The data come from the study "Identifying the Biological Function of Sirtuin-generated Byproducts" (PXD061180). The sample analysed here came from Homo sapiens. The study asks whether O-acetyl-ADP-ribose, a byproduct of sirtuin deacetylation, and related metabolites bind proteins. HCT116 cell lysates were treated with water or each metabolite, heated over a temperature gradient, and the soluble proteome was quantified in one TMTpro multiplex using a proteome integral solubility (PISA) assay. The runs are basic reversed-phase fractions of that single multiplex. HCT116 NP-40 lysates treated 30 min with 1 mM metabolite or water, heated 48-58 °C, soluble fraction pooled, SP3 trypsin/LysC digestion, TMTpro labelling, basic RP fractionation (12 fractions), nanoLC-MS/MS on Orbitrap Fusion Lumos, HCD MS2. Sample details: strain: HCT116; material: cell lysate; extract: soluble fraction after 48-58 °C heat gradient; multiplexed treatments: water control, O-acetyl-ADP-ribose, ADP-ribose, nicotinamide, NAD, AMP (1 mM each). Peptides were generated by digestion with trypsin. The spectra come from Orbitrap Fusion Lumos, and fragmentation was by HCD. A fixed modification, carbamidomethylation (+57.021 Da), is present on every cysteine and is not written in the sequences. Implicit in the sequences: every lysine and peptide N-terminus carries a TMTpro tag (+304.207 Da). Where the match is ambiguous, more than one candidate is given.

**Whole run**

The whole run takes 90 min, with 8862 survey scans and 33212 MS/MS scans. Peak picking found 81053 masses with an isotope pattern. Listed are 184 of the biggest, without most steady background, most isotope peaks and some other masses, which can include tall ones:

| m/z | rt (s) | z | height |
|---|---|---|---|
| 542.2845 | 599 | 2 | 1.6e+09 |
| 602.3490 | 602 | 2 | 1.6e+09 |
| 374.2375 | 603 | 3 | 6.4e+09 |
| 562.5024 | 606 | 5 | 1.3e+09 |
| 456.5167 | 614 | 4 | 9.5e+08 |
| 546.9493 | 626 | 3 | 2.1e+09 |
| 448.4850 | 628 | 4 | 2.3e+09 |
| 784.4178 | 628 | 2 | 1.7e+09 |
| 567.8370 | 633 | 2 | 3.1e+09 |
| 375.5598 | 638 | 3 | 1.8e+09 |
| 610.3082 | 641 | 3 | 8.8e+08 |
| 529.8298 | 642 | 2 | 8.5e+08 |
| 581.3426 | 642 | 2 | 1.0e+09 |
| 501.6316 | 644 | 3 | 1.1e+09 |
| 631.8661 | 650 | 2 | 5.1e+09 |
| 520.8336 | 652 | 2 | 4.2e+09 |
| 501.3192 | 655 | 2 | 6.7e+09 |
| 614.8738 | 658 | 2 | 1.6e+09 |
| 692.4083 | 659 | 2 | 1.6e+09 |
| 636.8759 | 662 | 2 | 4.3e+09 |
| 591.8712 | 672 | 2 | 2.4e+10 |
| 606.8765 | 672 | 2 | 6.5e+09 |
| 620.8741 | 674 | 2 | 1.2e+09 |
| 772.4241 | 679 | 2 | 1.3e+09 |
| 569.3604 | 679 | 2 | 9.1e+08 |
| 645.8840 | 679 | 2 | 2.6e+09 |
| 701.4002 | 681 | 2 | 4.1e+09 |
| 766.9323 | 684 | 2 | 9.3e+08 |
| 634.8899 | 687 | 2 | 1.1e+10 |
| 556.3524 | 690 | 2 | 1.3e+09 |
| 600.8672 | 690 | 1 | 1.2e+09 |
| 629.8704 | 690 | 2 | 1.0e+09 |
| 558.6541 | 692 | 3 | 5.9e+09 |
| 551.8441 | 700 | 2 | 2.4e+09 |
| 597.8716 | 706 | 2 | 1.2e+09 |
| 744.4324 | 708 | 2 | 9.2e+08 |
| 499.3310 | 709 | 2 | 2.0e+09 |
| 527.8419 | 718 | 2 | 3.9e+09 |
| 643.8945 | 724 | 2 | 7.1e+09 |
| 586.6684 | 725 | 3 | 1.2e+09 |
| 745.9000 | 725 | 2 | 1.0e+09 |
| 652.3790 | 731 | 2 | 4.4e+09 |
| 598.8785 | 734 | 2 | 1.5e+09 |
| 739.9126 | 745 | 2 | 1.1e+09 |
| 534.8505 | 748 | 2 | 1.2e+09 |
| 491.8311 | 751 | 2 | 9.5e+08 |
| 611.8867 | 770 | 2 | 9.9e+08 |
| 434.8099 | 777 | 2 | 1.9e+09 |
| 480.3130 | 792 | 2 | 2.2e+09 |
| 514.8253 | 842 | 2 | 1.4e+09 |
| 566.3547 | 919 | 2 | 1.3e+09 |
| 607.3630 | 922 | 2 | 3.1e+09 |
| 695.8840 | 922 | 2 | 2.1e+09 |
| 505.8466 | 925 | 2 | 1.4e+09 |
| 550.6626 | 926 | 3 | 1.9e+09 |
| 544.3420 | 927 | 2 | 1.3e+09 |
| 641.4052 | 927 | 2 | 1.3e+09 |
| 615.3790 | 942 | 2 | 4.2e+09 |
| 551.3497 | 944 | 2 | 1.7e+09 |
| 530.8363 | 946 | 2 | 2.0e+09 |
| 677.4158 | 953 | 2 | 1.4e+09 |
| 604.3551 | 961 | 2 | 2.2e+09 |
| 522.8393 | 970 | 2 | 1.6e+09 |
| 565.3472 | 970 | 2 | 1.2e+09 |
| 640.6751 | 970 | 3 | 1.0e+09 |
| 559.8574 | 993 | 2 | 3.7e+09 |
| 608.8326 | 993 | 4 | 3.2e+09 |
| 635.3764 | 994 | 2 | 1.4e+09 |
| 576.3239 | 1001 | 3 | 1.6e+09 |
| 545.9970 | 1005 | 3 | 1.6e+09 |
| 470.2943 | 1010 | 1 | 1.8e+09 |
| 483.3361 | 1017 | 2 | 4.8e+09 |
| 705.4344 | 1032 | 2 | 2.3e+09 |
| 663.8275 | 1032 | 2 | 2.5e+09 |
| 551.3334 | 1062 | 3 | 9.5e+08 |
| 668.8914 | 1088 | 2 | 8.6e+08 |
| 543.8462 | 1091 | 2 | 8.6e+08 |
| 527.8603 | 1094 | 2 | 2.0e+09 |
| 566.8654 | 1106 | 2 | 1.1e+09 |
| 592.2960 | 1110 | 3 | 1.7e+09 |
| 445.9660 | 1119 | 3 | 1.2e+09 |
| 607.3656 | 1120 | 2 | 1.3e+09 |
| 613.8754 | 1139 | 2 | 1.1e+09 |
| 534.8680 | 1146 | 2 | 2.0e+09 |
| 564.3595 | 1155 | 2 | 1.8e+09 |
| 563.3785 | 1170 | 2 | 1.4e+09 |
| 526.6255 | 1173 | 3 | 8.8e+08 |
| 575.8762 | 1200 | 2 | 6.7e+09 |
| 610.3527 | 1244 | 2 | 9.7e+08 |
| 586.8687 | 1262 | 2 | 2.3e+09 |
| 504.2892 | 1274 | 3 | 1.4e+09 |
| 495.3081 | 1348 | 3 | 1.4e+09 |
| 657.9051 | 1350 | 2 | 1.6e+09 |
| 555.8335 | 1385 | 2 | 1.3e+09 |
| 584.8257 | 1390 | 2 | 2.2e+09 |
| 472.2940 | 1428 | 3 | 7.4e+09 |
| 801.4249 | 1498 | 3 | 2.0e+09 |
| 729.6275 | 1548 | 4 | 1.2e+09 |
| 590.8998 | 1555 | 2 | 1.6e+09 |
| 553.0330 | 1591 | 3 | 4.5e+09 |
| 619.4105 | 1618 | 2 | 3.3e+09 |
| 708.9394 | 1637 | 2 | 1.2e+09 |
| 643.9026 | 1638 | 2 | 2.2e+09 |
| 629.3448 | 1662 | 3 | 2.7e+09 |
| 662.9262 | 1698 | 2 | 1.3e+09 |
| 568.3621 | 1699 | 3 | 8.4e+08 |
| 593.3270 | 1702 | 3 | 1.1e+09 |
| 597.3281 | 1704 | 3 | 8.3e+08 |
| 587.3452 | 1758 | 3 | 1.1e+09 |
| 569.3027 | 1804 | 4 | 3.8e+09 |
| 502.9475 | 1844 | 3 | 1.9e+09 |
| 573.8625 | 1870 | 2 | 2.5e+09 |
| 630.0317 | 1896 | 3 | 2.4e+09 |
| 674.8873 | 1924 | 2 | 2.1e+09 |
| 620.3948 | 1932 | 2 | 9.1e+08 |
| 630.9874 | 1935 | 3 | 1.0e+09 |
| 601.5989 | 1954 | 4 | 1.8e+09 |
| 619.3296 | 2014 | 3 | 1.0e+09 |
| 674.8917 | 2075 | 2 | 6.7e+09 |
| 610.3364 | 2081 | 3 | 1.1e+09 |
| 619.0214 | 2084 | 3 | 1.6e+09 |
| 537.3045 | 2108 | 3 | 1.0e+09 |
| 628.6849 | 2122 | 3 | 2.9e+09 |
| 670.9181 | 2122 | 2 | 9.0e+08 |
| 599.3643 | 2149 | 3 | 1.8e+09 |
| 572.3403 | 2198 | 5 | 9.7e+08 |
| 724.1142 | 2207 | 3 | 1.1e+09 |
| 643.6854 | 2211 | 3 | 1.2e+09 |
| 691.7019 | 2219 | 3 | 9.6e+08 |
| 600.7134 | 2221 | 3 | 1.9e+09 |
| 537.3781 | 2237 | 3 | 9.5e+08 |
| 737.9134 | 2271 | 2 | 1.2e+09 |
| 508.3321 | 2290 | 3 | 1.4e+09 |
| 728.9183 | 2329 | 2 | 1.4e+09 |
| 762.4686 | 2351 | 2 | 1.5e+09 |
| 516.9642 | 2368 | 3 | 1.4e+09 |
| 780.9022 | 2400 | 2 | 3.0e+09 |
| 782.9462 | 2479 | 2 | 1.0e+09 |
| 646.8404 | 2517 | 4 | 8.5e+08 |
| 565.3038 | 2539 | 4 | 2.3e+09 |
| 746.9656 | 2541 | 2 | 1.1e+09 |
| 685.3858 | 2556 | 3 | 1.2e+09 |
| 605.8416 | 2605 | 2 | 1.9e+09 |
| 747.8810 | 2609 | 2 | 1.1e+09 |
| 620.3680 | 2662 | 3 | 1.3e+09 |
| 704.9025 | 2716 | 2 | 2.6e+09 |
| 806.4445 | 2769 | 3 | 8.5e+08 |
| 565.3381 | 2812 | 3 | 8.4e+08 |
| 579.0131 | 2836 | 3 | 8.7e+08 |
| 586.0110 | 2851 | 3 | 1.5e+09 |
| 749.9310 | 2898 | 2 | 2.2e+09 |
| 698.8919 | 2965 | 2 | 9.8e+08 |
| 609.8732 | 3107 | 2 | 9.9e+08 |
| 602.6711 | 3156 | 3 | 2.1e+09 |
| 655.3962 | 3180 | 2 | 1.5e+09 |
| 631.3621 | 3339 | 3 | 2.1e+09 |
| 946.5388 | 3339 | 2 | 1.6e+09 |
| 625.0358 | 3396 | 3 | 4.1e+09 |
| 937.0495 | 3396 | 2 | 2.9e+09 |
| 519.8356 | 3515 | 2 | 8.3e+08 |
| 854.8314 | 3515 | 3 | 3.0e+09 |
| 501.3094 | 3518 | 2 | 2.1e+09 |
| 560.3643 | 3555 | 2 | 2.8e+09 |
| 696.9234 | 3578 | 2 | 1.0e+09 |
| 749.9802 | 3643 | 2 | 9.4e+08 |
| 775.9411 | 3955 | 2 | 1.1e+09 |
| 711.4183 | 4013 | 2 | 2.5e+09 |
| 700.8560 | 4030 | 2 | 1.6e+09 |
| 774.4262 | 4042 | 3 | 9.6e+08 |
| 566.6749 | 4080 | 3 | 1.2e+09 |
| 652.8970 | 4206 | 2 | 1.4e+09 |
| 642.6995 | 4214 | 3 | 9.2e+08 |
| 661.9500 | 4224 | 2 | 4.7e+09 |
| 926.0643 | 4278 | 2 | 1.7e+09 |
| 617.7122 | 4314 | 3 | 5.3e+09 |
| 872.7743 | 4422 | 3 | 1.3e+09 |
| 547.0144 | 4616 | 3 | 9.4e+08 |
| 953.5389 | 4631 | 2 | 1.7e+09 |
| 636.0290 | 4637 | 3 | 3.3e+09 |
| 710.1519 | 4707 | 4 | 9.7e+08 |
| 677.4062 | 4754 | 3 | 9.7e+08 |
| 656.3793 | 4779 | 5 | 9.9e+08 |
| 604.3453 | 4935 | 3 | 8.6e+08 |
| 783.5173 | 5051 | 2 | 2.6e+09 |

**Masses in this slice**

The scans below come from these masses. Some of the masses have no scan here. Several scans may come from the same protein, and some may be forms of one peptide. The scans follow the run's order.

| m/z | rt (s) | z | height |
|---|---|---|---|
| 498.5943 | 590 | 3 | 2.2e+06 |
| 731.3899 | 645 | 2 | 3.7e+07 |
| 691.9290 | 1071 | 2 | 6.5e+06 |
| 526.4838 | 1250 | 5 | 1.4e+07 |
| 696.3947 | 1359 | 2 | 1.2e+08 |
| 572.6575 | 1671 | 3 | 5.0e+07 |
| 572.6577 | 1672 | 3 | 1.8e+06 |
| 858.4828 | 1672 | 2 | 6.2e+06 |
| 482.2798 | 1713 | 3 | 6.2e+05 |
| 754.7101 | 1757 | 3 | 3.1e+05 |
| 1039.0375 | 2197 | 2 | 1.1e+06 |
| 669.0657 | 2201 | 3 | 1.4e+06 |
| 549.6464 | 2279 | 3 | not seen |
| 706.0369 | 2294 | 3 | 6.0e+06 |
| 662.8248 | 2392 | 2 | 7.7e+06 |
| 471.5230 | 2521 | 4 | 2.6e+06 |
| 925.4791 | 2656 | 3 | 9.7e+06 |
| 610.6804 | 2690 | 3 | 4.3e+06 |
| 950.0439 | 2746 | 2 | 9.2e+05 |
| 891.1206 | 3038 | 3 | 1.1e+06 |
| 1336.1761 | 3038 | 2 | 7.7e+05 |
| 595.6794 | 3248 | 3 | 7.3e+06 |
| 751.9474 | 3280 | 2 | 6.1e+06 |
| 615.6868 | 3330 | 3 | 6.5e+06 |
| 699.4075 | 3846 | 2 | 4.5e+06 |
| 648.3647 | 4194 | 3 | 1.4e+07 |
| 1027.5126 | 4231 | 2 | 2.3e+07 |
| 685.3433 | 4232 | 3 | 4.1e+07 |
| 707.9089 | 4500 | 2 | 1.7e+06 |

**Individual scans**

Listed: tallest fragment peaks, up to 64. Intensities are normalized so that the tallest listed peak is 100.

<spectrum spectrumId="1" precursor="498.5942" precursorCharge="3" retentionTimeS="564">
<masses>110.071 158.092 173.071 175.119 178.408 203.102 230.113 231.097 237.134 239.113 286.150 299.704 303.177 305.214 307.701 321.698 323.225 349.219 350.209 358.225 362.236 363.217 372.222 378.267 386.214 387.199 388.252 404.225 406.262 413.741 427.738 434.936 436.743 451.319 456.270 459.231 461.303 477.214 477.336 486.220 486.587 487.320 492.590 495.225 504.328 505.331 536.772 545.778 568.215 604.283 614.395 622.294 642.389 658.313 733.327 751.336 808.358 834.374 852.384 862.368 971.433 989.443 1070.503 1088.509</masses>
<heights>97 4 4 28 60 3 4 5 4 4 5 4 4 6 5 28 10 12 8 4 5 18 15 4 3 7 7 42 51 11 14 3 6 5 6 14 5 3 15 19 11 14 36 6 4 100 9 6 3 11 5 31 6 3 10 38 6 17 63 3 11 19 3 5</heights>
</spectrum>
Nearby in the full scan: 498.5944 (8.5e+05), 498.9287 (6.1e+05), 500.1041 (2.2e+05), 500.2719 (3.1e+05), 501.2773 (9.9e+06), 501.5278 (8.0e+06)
Potential peptides:
- TVHTEW(diox)TQR: 90%
From: Acylamino-acid-releasing enzyme (APEH, P13798)
Interpreted peaks: 110.071 -> H immonium; 158.092 -> y1-17; 175.119 -> y1; 203.102 -> int TE-28; 230.113 -> int TQ; 231.097 -> int TE; 237.134 -> int VH; 239.113 -> int HT; 286.150 -> y2-17; 303.177 -> y2; 305.214 -> whole tag; 321.698 -> b3^2; 363.217 -> b4-18^2; 372.222 -> b4^2; 378.267 -> a1; 386.214 -> y3-18; 387.199 -> y3-17; 404.225 -> y3; 406.262 -> b1; 427.738 -> b5-18^2; 436.743 -> b5^2; 477.336 -> a2; 486.220 -> y7-18^2; 487.320 -> b2-18; 492.590 -> prec-18^3; 495.225 -> y7^2; 505.331 -> b2; 536.772 -> b6-18^2; 545.778 -> b6^2; 604.283 -> y4-18; 614.395 -> a3; 622.294 -> y4; 642.389 -> b3; 733.327 -> y5-18; 751.336 -> y5; 834.374 -> y6-18; 852.384 -> y6; 971.433 -> y7-18; 989.443 -> y7; 1070.503 -> y8-18; 1088.509 -> y8

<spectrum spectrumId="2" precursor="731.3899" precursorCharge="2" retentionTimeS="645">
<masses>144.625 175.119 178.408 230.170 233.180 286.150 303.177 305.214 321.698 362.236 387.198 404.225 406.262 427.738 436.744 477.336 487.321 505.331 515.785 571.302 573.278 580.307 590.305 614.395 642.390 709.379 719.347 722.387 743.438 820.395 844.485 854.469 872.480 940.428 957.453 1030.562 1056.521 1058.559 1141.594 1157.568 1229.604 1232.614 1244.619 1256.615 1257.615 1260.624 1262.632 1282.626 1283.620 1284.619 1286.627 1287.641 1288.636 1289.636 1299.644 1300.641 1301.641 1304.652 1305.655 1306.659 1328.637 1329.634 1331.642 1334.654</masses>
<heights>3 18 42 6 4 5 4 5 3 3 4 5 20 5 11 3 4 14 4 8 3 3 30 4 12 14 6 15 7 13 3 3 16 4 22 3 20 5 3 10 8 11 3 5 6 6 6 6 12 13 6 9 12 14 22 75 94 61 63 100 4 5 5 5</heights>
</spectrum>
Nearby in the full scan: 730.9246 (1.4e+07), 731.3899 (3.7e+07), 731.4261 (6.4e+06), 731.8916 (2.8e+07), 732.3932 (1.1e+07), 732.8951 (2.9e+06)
Against scan 1, the neutral mass is about 32.00 Da lighter. The peaks in common include scan 1's b1, b2, b3, b5^2, y1, y2 and y3. Shifted by that mass: that scan's y4 to 590.305, y5 to 719.347, y6 to 820.395, y7 to 957.453, y8 to 1056.521.
Potential peptides:
- TVHTEWTQR: 99%
From: Acylamino-acid-releasing enzyme (APEH, P13798)
Interpreted peaks: 175.119 -> y1; 286.150 -> y2-17; 303.177 -> y2; 305.214 -> whole tag; 387.198 -> y3-17; 404.225 -> y3; 406.262 -> b1; 427.738 -> b5-18^2; 436.744 -> b5^2; 477.336 -> a2; 487.321 -> b2-18; 505.331 -> b2; 571.302 -> b7-18^2; 573.278 -> y4-17; 580.307 -> b7^2; 590.305 -> y4; 614.395 -> a3; 642.390 -> b3; 719.347 -> y5; 722.387 -> prec-18^2; 743.438 -> b4; 820.395 -> y6; 844.485 -> a5; 854.469 -> b5-18; 872.480 -> b5; 940.428 -> y7-17; 957.453 -> y7; 1030.562 -> a6; 1056.521 -> y8; 1058.559 -> b6; 1141.594 -> b7-18

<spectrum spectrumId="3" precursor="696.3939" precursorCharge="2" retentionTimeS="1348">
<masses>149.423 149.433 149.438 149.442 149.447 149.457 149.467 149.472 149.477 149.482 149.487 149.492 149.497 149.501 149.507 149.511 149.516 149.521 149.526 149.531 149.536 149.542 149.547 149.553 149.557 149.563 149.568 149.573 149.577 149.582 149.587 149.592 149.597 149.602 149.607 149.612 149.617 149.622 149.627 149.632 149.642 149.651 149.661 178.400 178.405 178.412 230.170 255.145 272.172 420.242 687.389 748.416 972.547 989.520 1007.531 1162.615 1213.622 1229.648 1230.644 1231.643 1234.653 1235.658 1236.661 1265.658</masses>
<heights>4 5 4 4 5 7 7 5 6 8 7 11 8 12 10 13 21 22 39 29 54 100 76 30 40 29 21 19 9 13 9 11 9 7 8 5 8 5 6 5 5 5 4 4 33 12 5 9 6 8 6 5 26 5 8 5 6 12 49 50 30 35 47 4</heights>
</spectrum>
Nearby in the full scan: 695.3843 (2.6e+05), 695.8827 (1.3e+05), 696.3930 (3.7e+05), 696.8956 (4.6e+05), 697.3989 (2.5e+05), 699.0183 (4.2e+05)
Potential peptides:
- DNLTSATLPR: 90%
From: RelA-associated inhibitor (PPP1R13L, Q8WUF5)
Interpreted peaks: 255.145 -> y2-17; 272.172 -> y2; 420.242 -> b1; 687.389 -> prec-18^2; 748.416 -> b4; 972.547 -> y9; 989.520 -> b7-18; 1007.531 -> b7

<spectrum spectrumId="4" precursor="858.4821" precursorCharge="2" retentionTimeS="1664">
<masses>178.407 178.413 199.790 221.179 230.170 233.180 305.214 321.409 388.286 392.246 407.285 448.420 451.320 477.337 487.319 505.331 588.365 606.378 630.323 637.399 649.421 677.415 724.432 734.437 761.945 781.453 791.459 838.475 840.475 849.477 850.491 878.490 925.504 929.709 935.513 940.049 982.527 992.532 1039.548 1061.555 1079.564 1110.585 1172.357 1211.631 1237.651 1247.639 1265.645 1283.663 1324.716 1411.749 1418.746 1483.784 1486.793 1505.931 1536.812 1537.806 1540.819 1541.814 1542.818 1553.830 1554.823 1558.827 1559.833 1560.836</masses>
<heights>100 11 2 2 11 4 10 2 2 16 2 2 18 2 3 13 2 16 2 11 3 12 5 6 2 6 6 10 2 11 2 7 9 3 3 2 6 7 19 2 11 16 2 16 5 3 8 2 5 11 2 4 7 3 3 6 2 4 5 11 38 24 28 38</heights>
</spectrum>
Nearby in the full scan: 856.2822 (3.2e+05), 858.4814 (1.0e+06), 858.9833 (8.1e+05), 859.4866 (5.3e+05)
Potential peptides:
- SLTAGGSGGSWK: 99%
From: Acylamino-acid-releasing enzyme (APEH, P13798)
Interpreted peaks: 305.214 -> whole tag; 392.246 -> b1; 451.320 -> y1; 477.337 -> a2; 487.319 -> b2-18; 505.331 -> b2; 588.365 -> b3-18; 606.378 -> b3; 637.399 -> y2; 649.421 -> a4; 677.415 -> b4; 724.432 -> y3; 734.437 -> b5; 781.453 -> y4; 791.459 -> b6; 838.475 -> y5; 849.477 -> prec-18^2; 850.491 -> a7; 878.490 -> b7; 925.504 -> y6; 935.513 -> b8; 982.527 -> y7; 992.532 -> b9; 1039.548 -> y8; 1061.555 -> b10-18; 1079.564 -> b10; 1110.585 -> y9; 1211.631 -> y10; 1237.651 -> a11; 1247.639 -> b11-18; 1265.645 -> b11; 1324.716 -> y11

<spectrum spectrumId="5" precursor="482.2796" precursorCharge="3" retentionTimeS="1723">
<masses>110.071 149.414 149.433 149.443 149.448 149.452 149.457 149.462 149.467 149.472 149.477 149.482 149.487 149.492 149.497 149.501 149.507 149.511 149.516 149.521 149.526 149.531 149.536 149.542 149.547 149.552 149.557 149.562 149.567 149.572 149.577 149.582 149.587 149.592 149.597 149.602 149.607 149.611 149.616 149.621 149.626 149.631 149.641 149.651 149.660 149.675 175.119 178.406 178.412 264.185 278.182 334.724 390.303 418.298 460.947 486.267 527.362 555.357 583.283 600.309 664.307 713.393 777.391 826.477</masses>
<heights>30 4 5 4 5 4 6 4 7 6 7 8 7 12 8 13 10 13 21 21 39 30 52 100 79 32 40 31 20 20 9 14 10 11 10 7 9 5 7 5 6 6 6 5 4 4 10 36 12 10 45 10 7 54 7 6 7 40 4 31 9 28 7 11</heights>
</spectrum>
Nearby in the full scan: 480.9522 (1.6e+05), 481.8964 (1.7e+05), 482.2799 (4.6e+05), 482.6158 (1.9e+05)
Potential peptides:
- LHLINM(ox)VER: 95%
From: Ubiquitin carboxyl-terminal hydrolase 5 (USP5, P45974)
Interpreted peaks: 110.071 -> H immonium; 175.119 -> y1; 278.182 -> b2^2; 334.724 -> b3^2; 390.303 -> a1; 418.298 -> b1; 460.947 -> prec-64^3; 486.267 -> y4-64; 527.362 -> a2; 555.357 -> b2; 600.309 -> y5-64; 664.307 -> y5; 713.393 -> y6-64; 777.391 -> y6; 826.477 -> y7-64

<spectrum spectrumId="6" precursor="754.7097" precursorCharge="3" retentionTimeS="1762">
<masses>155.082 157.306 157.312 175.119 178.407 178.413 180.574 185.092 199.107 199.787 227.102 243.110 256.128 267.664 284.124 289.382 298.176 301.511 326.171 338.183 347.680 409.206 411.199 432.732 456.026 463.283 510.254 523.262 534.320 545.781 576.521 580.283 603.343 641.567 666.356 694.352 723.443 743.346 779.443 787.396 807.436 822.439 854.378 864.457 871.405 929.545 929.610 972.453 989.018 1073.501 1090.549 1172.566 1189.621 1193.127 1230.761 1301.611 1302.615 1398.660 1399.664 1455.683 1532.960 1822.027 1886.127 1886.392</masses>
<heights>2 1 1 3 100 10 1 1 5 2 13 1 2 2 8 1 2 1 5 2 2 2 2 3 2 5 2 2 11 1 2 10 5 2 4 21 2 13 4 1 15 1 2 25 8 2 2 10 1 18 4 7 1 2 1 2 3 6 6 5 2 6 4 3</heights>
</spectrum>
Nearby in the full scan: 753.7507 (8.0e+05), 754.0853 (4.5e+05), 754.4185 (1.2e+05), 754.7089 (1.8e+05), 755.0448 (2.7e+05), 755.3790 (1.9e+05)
Potential peptides:
- SAACLGPEVTTQYGGQYR: 99%
From: Acylamino-acid-releasing enzyme (APEH, P13798)
Interpreted peaks: 155.082 -> int GP; 175.119 -> y1; 199.107 -> int PE-28; 227.102 -> int PE; 243.110 -> int GGQ; 284.124 -> int GPE; 326.171 -> int PEV; 338.183 -> y2; 463.283 -> b2; 523.262 -> y4; 534.320 -> b3; 580.283 -> y5; 666.356 -> a4; 694.352 -> b4; 743.346 -> y6; 779.443 -> a5; 807.436 -> b5; 854.378 -> y7-17; 864.457 -> b6; 871.405 -> y7; 972.453 -> y8; 1073.501 -> y9; 1090.549 -> b8; 1172.566 -> y10; 1189.621 -> b9; 1301.611 -> y11; 1398.660 -> y12; 1399.664 -> y12 13C; 1455.683 -> y13

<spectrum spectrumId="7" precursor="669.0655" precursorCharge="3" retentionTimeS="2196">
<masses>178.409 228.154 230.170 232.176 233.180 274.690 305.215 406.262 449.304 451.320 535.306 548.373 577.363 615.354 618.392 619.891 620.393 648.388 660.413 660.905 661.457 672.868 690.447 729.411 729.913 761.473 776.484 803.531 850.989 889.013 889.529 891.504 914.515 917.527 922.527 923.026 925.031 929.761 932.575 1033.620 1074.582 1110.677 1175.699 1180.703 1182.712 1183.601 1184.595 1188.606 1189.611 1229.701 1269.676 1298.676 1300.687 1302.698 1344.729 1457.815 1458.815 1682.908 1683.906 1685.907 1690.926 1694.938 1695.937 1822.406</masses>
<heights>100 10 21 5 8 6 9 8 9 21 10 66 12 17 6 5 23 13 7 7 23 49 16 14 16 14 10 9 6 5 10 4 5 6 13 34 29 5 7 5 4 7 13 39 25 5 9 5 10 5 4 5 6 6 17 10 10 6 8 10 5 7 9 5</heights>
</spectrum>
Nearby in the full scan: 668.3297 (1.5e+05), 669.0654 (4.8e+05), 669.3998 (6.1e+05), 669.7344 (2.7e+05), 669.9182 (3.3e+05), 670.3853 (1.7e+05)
Potential peptides:
- KETFDDLPK: 99%
From: Ras-related protein Rab-12 (RAB12, Q6IQ22)
Interpreted peaks: 274.690 -> y2^2; 305.215 -> whole tag; 451.320 -> y1; 548.373 -> y2; 615.354 -> b5^2; 661.457 -> y3; 672.868 -> b6^2; 729.411 -> b7^2; 729.913 -> b7^2 13C; 776.484 -> y4; 891.504 -> y5; 1229.701 -> b5; 1344.729 -> b6; 1457.815 -> b7; 1458.815 -> b7 13C

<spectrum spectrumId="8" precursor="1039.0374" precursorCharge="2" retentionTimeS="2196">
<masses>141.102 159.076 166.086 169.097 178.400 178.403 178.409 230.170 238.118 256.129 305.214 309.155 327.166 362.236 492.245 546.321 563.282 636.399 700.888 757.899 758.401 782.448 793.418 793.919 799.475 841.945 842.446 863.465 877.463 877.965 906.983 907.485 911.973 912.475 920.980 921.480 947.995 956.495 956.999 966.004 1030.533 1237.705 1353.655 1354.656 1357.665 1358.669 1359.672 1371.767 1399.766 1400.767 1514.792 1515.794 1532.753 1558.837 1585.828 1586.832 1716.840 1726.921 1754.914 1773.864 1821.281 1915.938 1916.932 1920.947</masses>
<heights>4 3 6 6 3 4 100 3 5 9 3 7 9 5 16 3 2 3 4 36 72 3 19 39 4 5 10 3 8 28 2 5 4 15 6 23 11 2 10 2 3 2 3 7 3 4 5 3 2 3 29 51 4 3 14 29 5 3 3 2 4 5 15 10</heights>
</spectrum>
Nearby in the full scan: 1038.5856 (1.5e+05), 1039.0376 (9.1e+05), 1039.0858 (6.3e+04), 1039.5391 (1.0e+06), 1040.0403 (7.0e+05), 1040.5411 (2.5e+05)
Potential peptides:
- GPSPRPPATAYDAPASAF: 99%
From: RelA-associated inhibitor (PPP1R13L, Q8WUF5)
Interpreted peaks: 166.086 -> y1; 238.118 -> int PAS-18; 256.129 -> int PAS; 305.214 -> whole tag; 327.166 -> int APAS; 362.236 -> b1; 492.245 -> y5; 546.321 -> b3; 563.282 -> y6; 757.899 -> b12^2; 782.448 -> b5-17; 793.418 -> b13^2; 799.475 -> b5; 841.945 -> b14^2; 842.446 -> b14^2 13C; 877.463 -> b15^2; 911.973 -> b16-18^2; 920.980 -> b16^2; 956.495 -> b17^2; 1030.533 -> prec-17^2; 1371.767 -> a11; 1399.766 -> b11; 1400.767 -> b11 13C; 1514.792 -> b12; 1515.794 -> b12 13C; 1585.828 -> b13

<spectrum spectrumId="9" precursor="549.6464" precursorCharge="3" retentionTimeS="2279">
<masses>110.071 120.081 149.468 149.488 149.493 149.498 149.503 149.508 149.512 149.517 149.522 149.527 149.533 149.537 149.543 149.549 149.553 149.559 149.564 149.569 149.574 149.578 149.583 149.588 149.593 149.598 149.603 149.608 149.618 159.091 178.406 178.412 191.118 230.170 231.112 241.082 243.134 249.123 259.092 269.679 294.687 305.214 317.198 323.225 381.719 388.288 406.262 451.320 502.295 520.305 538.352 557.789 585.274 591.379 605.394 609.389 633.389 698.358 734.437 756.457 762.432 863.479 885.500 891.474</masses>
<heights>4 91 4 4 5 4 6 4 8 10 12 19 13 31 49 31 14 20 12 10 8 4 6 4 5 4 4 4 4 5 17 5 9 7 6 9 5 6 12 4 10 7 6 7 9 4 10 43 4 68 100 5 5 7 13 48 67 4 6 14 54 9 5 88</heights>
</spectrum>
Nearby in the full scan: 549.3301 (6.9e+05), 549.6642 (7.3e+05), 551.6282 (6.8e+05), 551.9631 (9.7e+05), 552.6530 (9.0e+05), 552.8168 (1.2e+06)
Potential peptides:
- TNLEEFASK: 99%
From: Vacuolar-sorting protein SNF8 (SNF8, Q96H20)
Interpreted peaks: 120.081 -> F immonium; 241.082 -> int EE-18; 243.134 -> int LE; 259.092 -> int EE; 269.679 -> y2^2; 305.214 -> whole tag; 406.262 -> b1; 451.320 -> y1; 502.295 -> b2-18; 520.305 -> b2; 538.352 -> y2; 591.379 -> y3-18; 605.394 -> a3; 609.389 -> y3; 633.389 -> b3; 734.437 -> a4; 756.457 -> y4; 762.432 -> b4; 863.479 -> a5; 885.500 -> y5; 891.474 -> b5

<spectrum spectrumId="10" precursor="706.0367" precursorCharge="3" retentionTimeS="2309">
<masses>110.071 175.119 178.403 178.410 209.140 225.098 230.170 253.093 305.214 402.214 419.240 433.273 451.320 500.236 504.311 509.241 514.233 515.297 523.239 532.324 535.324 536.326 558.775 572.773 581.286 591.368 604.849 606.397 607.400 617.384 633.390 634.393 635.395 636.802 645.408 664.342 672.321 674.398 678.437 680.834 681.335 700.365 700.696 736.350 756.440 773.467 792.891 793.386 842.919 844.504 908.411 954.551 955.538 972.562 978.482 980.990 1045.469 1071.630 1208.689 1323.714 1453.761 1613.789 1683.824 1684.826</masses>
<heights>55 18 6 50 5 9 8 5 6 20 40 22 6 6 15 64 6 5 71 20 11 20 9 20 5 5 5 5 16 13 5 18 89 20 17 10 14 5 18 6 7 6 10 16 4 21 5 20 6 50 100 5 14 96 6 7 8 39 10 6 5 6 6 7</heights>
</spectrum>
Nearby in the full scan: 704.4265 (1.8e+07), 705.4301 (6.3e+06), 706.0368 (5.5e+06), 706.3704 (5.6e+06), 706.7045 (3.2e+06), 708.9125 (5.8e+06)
Potential peptides:
- QACEDHVQAQILPFR: 99%
From: Cullin-4A (CUL4A, Q13619)
Interpreted peaks: 110.071 -> H immonium; 175.119 -> y1; 225.098 -> int DH-28; 253.093 -> int DH; 305.214 -> whole tag; 402.214 -> y3-17; 419.240 -> y3; 433.273 -> b1; 504.311 -> b2; 514.233 -> b6-18^2; 515.297 -> y4-17; 523.239 -> b6^2; 532.324 -> y4; 572.773 -> b7^2; 604.849 -> y10^2; 636.802 -> b8^2; 645.408 -> y5; 664.342 -> b3; 672.321 -> b9^2; 700.365 -> prec-17^3; 700.696 -> prec-17^3 13C; 736.350 -> b10^2; 756.440 -> y6-17; 773.467 -> y6; 792.891 -> b11^2; 793.386 -> b4; 844.504 -> y7; 908.411 -> b5; 955.538 -> y8-17; 972.562 -> y8; 1045.469 -> b6; 1071.630 -> y9; 1208.689 -> y10; 1323.714 -> y11; 1683.824 -> y14; 1684.826 -> y14 13C

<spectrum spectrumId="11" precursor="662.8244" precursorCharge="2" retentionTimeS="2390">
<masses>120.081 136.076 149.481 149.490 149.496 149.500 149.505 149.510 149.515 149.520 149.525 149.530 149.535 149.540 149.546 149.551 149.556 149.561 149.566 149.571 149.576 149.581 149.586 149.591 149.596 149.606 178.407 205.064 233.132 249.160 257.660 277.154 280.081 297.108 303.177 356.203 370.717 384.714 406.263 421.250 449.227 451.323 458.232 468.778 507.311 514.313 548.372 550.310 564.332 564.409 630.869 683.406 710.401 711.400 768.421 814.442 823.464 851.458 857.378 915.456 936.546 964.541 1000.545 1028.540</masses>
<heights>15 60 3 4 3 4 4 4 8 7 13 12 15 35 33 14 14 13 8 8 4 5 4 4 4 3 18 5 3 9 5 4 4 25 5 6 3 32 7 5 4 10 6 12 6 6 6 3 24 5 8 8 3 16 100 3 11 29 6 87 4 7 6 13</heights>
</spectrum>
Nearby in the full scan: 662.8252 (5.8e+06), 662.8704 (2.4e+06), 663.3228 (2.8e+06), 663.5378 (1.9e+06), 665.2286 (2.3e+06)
Potential peptides:
- TTGFGM(ox)IYD: 99%
From: Small ribosomal subunit protein eS24 (RPS24, P62847)
Interpreted peaks: 120.081 -> F immonium; 136.076 -> Y immonium; 205.064 -> int GM(ox); 249.160 -> int IY-28; 277.154 -> int IY; 297.108 -> y2; 406.263 -> b1; 507.311 -> b2; 564.332 -> b3; 683.406 -> a4; 711.400 -> b4; 768.421 -> b5; 851.458 -> b6-64; 915.456 -> b6; 964.541 -> b7-64; 1000.545 -> a7; 1028.540 -> b7

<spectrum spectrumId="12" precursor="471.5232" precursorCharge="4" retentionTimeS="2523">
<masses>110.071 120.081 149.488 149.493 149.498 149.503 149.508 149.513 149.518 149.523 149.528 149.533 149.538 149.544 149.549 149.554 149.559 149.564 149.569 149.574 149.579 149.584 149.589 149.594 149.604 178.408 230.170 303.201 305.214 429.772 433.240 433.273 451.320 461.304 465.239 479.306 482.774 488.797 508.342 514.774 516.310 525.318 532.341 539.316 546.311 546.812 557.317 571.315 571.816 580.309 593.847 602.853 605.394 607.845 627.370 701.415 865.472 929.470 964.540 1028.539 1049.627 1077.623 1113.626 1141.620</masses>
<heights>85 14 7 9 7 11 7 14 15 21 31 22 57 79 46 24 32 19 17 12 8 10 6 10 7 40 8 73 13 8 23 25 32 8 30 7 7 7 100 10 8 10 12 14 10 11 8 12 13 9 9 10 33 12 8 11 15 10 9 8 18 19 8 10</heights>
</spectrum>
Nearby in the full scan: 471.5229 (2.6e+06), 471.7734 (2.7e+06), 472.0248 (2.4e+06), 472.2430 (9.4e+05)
Potential peptides:
- QM(ox)VIDVLHPGK plus a sodium ion in place of a proton (+21.982 Da), site not determined: 90%
From: Small ribosomal subunit protein eS24 (RPS24, P62847)
Interpreted peaks: 110.071 -> H immonium; 303.201 -> y3^2; 305.214 -> whole tag; 433.273 -> b1; 451.320 -> y1; 508.342 -> y2; 516.310 -> b2-64; 546.311 -> y7^2; 546.812 -> y7^2 13C; 580.309 -> b2; 593.847 -> y8-18^2; 602.853 -> y8^2; 605.394 -> y3; 865.472 -> b5-64; 929.470 -> b5; 964.540 -> b6-64; 1028.539 -> b6; 1077.623 -> b7-64; 1113.626 -> a7; 1141.620 -> b7

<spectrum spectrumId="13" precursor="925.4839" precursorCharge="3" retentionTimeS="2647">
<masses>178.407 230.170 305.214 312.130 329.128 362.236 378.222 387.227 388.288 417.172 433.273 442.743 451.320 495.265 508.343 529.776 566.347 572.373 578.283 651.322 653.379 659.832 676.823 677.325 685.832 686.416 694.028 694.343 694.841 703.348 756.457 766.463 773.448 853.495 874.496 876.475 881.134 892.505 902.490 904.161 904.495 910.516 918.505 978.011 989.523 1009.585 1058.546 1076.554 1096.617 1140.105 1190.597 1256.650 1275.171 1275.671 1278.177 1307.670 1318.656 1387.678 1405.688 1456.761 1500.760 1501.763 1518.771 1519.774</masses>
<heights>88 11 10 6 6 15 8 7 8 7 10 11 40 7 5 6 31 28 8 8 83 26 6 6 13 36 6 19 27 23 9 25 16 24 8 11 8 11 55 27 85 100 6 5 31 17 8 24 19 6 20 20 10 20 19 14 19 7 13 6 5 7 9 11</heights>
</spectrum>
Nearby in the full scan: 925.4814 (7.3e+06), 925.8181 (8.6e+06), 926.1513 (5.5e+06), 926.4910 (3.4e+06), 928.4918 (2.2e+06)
Potential peptides:
- GPLNSESSNQSLCSVGSLSDK: 90%
From: Serine/threonine-protein kinase tousled-like 2 (TLK2, Q86UE8)
Interpreted peaks: 305.214 -> whole tag; 362.236 -> b1; 417.172 -> int SSNQ; 451.320 -> y1; 566.347 -> y2; 572.373 -> b3; 653.379 -> y3; 686.416 -> b4; 766.463 -> y4; 773.448 -> b5; 853.495 -> y5; 874.496 -> a6; 892.505 -> y6-18; 902.490 -> b6; 910.516 -> y6; 989.523 -> b7; 1009.585 -> y7; 1058.546 -> b8-18; 1076.554 -> b8; 1096.617 -> y8; 1190.597 -> b9; 1256.650 -> y9; 1318.656 -> b10; 1387.678 -> b11-18; 1405.688 -> b11; 1456.761 -> y11; 1500.760 -> b12-18; 1501.763 -> b12-18 13C; 1518.771 -> b12; 1519.774 -> b12 13C

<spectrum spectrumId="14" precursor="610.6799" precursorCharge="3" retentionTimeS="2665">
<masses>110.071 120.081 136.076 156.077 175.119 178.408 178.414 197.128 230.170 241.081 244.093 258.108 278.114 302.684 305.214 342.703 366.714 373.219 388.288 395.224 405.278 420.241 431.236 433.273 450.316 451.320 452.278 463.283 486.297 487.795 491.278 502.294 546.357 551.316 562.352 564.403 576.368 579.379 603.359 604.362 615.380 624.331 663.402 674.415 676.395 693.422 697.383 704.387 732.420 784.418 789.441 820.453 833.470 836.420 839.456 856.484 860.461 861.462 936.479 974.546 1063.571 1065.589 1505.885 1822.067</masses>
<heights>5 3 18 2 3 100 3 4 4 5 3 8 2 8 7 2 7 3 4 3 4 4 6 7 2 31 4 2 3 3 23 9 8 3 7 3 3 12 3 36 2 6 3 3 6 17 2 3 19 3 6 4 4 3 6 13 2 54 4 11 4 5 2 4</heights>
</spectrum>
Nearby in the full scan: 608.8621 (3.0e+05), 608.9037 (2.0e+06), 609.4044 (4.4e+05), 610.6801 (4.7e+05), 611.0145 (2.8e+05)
Potential peptides:
- DALQEIYNQK: 99%
From: 1-acyl-sn-glycerol-3-phosphate acyltransferase gamma (AGPAT3, Q9NRZ7)
Interpreted peaks: 136.076 -> Y immonium; 258.108 -> int QE; 278.114 -> int YN; 305.214 -> whole tag; 420.241 -> b1; 451.320 -> y1; 463.283 -> a2; 491.278 -> b2; 562.352 -> y2-17; 576.368 -> a3; 579.379 -> y2; 604.362 -> b3; 676.395 -> y3-17; 693.422 -> y3; 697.383 -> y9-17^2; 732.420 -> b4; 833.470 -> a5; 839.456 -> y4-17; 856.484 -> y4; 861.462 -> b5; 974.546 -> b6

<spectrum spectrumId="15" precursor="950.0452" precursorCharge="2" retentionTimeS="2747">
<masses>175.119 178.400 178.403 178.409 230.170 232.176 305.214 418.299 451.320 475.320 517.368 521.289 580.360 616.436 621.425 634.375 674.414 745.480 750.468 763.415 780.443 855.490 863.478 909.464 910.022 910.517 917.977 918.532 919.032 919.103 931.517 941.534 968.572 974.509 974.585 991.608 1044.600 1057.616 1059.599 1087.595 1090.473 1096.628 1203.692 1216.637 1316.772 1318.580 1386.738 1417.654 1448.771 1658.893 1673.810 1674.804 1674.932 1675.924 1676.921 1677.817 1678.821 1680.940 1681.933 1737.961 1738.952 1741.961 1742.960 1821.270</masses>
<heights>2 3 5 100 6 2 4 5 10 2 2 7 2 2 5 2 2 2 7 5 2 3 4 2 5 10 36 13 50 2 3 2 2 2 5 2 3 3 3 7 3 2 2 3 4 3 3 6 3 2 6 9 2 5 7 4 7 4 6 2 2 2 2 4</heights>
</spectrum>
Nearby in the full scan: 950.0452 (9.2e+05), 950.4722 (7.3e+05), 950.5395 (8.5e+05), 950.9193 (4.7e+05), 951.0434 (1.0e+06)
Potential peptides:
- GIAQEQLFQEK: 85%
- IGAQEQLFQEK: 5%
The peaks leave doubt about the order of one residue pair.
From: Ubiquitin carboxyl-terminal hydrolase 54 (USP54, Q70EL1)
Interpreted peaks (top candidate): 305.214 -> whole tag; 451.320 -> y1; 475.320 -> b2; 580.360 -> y2; 674.414 -> b4; 855.490 -> y4; 931.517 -> b6; 941.534 -> prec-17^2; 968.572 -> y5; 1044.600 -> b7; 1096.628 -> y6; 1448.771 -> b10

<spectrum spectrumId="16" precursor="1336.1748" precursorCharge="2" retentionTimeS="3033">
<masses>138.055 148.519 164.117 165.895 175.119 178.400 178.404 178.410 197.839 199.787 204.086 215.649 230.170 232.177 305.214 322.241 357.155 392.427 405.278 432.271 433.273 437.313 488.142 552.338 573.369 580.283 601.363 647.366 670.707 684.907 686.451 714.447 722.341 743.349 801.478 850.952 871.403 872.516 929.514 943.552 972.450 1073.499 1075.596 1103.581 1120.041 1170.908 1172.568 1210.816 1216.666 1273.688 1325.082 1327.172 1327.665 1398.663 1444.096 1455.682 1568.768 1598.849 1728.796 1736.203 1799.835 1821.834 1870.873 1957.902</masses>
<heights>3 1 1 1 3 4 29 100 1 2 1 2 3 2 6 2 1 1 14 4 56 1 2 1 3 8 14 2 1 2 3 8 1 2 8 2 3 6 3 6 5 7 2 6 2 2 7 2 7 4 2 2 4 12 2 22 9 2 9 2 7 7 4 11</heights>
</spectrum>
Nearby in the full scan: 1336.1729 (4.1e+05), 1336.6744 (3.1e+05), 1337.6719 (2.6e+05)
Compared with scan 6, the neutral mass is about 409.23 Da heavier. Recurring here: scan 6's y5, y6, y7, y8, y9, y10, y12 and y13. Shifted by that mass: that scan's b2 to 872.516 (b6 here), b3 to 943.552 (b7 here), b4 to 1103.581 (b8 here), b5 to 1216.666 (b9 here), b6 to 1273.688 (b10 here).
Potential peptides:
- QPALSAACLGPEVTTQYGGQYR: 99%
From: Acylamino-acid-releasing enzyme (APEH, P13798)
Interpreted peaks: 175.119 -> y1; 305.214 -> whole tag; 405.278 -> a1; 433.273 -> b1; 573.369 -> a3; 580.283 -> y5; 601.363 -> b3; 686.451 -> a4; 714.447 -> b4; 743.349 -> y6; 801.478 -> b5; 871.403 -> y7; 872.516 -> b6; 943.552 -> b7; 972.450 -> y8; 1073.499 -> y9; 1103.581 -> b8; 1120.041 -> y21^2; 1172.568 -> y10; 1216.666 -> b9; 1273.688 -> b10; 1327.172 -> prec-18^2; 1327.665 -> prec-17^2; 1398.663 -> y12; 1455.682 -> y13; 1568.768 -> y14; 1598.849 -> b13; 1728.796 -> y15; 1799.835 -> y16; 1870.873 -> y17; 1957.902 -> y18

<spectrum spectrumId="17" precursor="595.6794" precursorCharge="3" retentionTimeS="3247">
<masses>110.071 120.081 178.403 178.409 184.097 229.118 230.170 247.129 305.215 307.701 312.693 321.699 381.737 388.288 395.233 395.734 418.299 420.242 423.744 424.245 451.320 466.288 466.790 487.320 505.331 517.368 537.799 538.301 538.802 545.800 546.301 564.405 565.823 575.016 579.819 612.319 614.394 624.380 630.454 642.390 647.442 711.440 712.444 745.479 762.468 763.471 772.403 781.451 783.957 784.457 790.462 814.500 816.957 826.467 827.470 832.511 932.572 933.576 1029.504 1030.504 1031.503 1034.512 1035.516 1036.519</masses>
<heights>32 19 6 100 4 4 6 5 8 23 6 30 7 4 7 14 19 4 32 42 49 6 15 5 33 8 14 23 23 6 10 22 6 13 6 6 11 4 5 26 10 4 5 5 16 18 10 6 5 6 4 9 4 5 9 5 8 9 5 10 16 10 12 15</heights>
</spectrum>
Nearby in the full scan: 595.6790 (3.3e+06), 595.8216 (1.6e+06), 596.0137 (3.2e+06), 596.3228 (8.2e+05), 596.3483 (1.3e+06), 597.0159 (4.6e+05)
Potential peptides:
- LSHFGIDM(ox)LK: 99%
From: Ubiquitin carboxyl-terminal hydrolase 5 (USP5, P45974)
Interpreted peaks: 110.071 -> H immonium; 120.081 -> F immonium; 305.215 -> whole tag; 312.693 -> b3-18^2; 321.699 -> b3^2; 395.233 -> b4^2; 418.299 -> b1; 423.744 -> b5^2; 451.320 -> y1; 487.320 -> b2-18; 505.331 -> b2; 537.799 -> b7^2; 564.405 -> y2; 614.394 -> a3; 624.380 -> b3-18; 642.390 -> b3; 647.442 -> y3-64; 711.440 -> y3; 762.468 -> y4-64; 826.467 -> y4; 932.572 -> y6-64; 933.576 -> y6-64 13C

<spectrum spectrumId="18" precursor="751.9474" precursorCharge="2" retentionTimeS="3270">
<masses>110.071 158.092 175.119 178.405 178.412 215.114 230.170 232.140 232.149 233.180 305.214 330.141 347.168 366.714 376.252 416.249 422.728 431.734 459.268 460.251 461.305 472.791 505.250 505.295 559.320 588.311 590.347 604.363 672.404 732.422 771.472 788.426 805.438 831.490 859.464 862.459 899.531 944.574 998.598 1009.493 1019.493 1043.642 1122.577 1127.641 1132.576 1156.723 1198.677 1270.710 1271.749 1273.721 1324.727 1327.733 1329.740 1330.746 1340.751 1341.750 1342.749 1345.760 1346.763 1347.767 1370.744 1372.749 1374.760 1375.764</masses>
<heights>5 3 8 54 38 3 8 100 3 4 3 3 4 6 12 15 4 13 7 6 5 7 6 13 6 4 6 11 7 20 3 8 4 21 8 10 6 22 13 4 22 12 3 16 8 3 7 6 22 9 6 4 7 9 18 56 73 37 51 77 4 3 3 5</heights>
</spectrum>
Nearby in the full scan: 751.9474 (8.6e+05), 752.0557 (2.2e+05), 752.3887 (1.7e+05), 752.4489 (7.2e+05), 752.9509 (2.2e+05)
Potential peptides:
- AEVQVLVLDGR: 99%
From: Large ribosomal subunit protein uL13 (RPL13A, P40429)
Interpreted peaks: 158.092 -> y1-17; 175.119 -> y1; 215.114 -> y2-17; 232.140 -> y2; 305.214 -> whole tag; 330.141 -> y3-17; 347.168 -> y3; 376.252 -> b1; 460.251 -> y4; 505.295 -> b2; 559.320 -> y5; 604.363 -> b3; 672.404 -> y6; 732.422 -> b4; 771.472 -> y7; 831.490 -> b5; 899.531 -> y8; 944.574 -> b6; 998.598 -> y9; 1043.642 -> b7; 1127.641 -> y10; 1156.723 -> b8; 1271.749 -> b9

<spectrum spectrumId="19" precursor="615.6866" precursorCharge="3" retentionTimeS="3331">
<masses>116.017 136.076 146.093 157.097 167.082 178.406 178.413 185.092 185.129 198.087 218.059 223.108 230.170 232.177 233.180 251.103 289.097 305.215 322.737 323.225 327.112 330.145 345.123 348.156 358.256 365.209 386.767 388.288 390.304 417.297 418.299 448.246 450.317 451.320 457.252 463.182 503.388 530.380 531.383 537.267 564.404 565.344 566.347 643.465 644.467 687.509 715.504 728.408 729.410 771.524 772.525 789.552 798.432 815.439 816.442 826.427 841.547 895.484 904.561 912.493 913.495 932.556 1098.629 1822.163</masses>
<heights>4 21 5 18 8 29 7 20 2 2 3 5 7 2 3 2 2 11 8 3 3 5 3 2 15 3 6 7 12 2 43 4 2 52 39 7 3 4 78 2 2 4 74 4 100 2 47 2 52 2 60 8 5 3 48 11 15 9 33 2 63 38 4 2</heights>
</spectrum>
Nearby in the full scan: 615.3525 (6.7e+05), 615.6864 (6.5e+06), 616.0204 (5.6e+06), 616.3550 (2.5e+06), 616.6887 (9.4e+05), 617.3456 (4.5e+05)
Potential peptides:
- ILLAGCPSYDK: 99%
From: Bifunctional UDP-N-acetylglucosamine 2-epimerase/N-acetylmannosamine kinase (GNE, Q9Y223)
Interpreted peaks: 136.076 -> Y immonium; 157.097 -> int PS-28; 167.082 -> int PS-18; 185.092 -> int PS; 185.129 -> int LA; 218.059 -> int GC; 223.108 -> int SY-28; 251.103 -> int SY; 289.097 -> int AGC; 305.215 -> whole tag; 327.112 -> int CPS-18; 330.145 -> int PSY-18; 345.123 -> int CPS; 348.156 -> int PSY; 365.209 -> y3^2; 390.304 -> a1; 418.299 -> b1; 448.246 -> y5-18^2; 451.320 -> y1; 457.252 -> y5^2; 463.182 -> int PSYD; 503.388 -> a2; 531.383 -> b2; 537.267 -> y6^2; 566.347 -> y2; 644.467 -> b3; 687.509 -> a4; 715.504 -> b4; 729.410 -> y3; 772.525 -> b5; 798.432 -> y4-18; 816.442 -> y4; 895.484 -> y5-18; 904.561 -> a6; 913.495 -> y5; 932.556 -> b6; 1098.629 -> b8-18

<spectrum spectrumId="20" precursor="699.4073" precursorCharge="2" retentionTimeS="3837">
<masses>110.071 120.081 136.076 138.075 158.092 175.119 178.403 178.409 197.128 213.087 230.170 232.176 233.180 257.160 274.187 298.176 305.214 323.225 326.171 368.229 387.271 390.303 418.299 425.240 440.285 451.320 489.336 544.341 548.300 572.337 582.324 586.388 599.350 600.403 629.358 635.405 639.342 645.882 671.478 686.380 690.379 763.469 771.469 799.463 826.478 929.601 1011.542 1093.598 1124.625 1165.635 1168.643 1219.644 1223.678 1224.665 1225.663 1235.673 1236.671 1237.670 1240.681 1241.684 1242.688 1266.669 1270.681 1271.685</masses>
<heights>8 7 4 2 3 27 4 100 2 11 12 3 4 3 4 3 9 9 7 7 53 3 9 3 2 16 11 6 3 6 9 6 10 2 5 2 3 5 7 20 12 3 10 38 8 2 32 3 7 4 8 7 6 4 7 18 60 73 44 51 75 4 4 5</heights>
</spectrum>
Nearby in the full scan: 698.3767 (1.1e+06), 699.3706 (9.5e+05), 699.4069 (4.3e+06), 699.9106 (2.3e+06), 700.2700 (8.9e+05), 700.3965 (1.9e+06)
Potential peptides:
- D(-h2o)GLGGLPDIVR: 85%
- other: 15%
From: Ubiquitin carboxyl-terminal hydrolase 5 (USP5, P45974)
Interpreted peaks: 158.092 -> y1-17; 175.119 -> y1; 257.160 -> y2-17; 274.187 -> y2; 305.214 -> whole tag; 326.171 -> int LPD; 387.271 -> y3; 425.240 -> int PDIV; 544.341 -> a3; 572.337 -> b3; 582.324 -> y5-17; 599.350 -> y5; 629.358 -> b4; 686.380 -> b5; 771.469 -> a6; 799.463 -> b6; 826.478 -> y8; 1011.542 -> b8; 1124.625 -> b9

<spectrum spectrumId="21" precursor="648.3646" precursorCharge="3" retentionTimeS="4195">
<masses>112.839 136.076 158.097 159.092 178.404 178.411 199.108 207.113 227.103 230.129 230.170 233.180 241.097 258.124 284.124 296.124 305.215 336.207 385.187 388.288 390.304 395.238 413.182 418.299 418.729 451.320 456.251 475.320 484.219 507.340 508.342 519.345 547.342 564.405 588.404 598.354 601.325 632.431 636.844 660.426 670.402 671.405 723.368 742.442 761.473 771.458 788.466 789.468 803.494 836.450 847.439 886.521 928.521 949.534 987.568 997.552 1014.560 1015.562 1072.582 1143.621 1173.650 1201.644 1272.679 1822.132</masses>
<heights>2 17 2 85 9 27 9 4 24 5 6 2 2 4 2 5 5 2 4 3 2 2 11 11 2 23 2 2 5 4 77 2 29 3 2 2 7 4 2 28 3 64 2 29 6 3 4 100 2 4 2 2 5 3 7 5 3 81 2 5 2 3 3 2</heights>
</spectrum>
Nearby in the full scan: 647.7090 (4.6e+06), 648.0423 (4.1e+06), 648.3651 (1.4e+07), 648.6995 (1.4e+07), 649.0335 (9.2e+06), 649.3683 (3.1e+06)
Potential peptides:
- LEIEPEWAYGK: 99%
From: Peptidyl-prolyl cis-trans isomerase FKBP3 (FKBP3, Q00688)
Interpreted peaks: 136.076 -> Y immonium; 159.092 -> W immonium; 199.108 -> int EP-28; 227.103 -> int EP; 230.129 -> int WA-28; 258.124 -> int WA; 305.215 -> whole tag; 336.207 -> y3^2; 390.304 -> a1; 413.182 -> int PEW; 418.299 -> b1; 451.320 -> y1; 456.251 -> y5-17^2; 484.219 -> int PEWA; 508.342 -> y2; 519.345 -> a2; 547.342 -> b2; 632.431 -> a3; 660.426 -> b3; 671.405 -> y3; 742.442 -> y4; 761.473 -> a4; 771.458 -> b4-18; 789.468 -> b4; 886.521 -> b5; 928.521 -> y5; 987.568 -> a6; 997.552 -> b6-18; 1015.562 -> b6; 1173.650 -> a7; 1201.644 -> b7; 1272.679 -> b8

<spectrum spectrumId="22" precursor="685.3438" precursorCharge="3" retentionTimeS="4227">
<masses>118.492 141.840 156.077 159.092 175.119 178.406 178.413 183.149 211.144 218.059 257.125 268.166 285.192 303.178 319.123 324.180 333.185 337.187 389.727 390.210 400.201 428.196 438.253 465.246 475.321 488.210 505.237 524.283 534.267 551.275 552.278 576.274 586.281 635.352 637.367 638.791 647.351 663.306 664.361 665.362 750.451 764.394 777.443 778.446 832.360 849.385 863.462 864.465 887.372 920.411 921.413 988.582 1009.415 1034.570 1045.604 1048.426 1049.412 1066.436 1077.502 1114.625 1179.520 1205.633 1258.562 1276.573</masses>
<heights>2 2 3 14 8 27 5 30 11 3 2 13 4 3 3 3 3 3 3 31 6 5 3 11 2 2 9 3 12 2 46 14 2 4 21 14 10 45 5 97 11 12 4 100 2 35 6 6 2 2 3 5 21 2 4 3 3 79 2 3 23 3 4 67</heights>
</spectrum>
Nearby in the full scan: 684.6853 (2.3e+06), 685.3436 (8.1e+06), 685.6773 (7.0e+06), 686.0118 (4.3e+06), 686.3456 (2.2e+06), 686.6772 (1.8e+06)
Potential peptides:
- CSLLPLGCWSADSQR: 99%
From: Acylamino-acid-releasing enzyme (APEH, P13798)
Interpreted peaks: 159.092 -> W immonium; 175.119 -> y1; 183.149 -> int LP-28; 211.144 -> int LP; 218.059 -> int GC; 268.166 -> int PLG; 303.178 -> y2; 390.210 -> y3; 428.196 -> int PLGC; 465.246 -> b1; 488.210 -> y4-17; 505.237 -> y4; 524.283 -> a2; 534.267 -> b2-18; 552.278 -> b2; 576.274 -> y5; 637.367 -> a3; 638.791 -> y11^2; 647.351 -> b3-18; 663.306 -> y6; 665.362 -> b3; 750.451 -> a4; 778.446 -> b4; 832.360 -> y7-17; 849.385 -> y7; 988.582 -> b6; 1009.415 -> y8; 1045.604 -> b7; 1048.426 -> y9-18; 1049.412 -> y9-17; 1066.436 -> y9; 1179.520 -> y10; 1205.633 -> b8; 1258.562 -> y11-18; 1276.573 -> y11

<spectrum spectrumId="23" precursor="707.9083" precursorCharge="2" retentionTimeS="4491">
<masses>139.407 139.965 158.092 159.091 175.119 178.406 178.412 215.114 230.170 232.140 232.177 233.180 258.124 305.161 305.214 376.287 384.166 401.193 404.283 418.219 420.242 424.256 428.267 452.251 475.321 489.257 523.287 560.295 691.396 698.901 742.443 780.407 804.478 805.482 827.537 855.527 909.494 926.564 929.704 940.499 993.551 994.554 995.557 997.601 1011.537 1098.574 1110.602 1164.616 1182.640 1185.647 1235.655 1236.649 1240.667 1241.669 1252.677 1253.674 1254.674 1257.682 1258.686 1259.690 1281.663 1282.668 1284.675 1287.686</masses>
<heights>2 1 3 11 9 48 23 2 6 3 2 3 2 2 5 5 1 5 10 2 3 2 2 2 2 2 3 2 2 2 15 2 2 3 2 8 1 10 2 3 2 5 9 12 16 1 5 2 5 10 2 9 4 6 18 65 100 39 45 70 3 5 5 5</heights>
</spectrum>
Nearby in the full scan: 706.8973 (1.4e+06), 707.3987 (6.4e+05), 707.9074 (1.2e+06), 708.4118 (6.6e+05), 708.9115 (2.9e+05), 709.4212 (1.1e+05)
Potential peptides: no reliable match

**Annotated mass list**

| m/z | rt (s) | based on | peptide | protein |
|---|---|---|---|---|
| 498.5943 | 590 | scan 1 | TVHTEW(diox)TQR | APEH |
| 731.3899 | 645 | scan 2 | TVHTEWTQR | APEH |
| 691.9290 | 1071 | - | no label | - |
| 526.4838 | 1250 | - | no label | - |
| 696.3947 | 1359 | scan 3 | DNLTSATLPR | PPP1R13L |
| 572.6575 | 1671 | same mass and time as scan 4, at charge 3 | SLTAGGSGGSWK | APEH |
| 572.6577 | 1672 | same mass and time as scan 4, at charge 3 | SLTAGGSGGSWK | APEH |
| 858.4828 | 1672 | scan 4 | SLTAGGSGGSWK | APEH |
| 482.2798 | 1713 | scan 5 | LHLINM(ox)VER | USP5 |
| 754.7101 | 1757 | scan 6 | SAACLGPEVTTQYGGQYR | APEH |
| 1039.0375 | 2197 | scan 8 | GPSPRPPATAYDAPASAF | PPP1R13L |
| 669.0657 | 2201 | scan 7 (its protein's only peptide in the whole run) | KETFDDLPK | RAB12 (rests on one peptide) |
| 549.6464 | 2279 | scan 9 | TNLEEFASK | SNF8 |
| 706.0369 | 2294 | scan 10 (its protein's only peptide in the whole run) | QACEDHVQAQILPFR | CUL4A (rests on one peptide) |
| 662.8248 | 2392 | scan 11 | TTGFGM(ox)IYD | RPS24 |
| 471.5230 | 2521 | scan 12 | QM(ox)VIDVLHPGK and a sodium ion in place of a proton (+21.982 Da), position not fixed by the fragments | RPS24 |
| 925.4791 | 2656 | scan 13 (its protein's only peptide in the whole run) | GPLNSESSNQSLCSVGSLSDK | TLK2 (rests on one peptide) |
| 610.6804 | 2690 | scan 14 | DALQEIYNQK | AGPAT3 |
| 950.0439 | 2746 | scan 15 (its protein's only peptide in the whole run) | GIAQEQLFQEK | USP54 (rests on one peptide) |
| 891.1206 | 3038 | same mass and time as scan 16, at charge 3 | QPALSAACLGPEVTTQYGGQYR | APEH |
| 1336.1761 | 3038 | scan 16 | QPALSAACLGPEVTTQYGGQYR | APEH |
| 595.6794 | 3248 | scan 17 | LSHFGIDM(ox)LK | USP5 |
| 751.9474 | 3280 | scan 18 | AEVQVLVLDGR | RPL13A |
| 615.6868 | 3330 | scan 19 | ILLAGCPSYDK | GNE |
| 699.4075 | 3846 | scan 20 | D(-h2o)GLGGLPDIVR | USP5 |
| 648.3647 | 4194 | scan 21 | LEIEPEWAYGK | FKBP3 |
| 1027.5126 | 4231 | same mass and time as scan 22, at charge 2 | CSLLPLGCWSADSQR | APEH |
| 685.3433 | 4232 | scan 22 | CSLLPLGCWSADSQR | APEH |
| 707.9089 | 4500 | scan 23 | no label | - |

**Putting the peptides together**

- Scans 1, 2, 4, 6, 16 and 22: 5 peptides of Acylamino-acid-releasing enzyme (APEH, P13798). These scans cover residues 23-53, 361-375 and 400-411 of its 732 residues.
- Scans 3 and 8: 2 peptides of RelA-associated inhibitor (PPP1R13L, Q8WUF5). These scans cover residues 201-218 and 302-311 of its 828 residues.
- Scans 5, 17 and 20: 3 peptides of Ubiquitin carboxyl-terminal hydrolase 5 (USP5, P45974). These scans cover residues 134-144, 276-285 and 441-449 of its 858 residues.
- Scans 11 and 12: 2 peptides of Small ribosomal subunit protein eS24 (RPS24, P62847). These scans cover residues 22-32 and 69-77 of its 133 residues.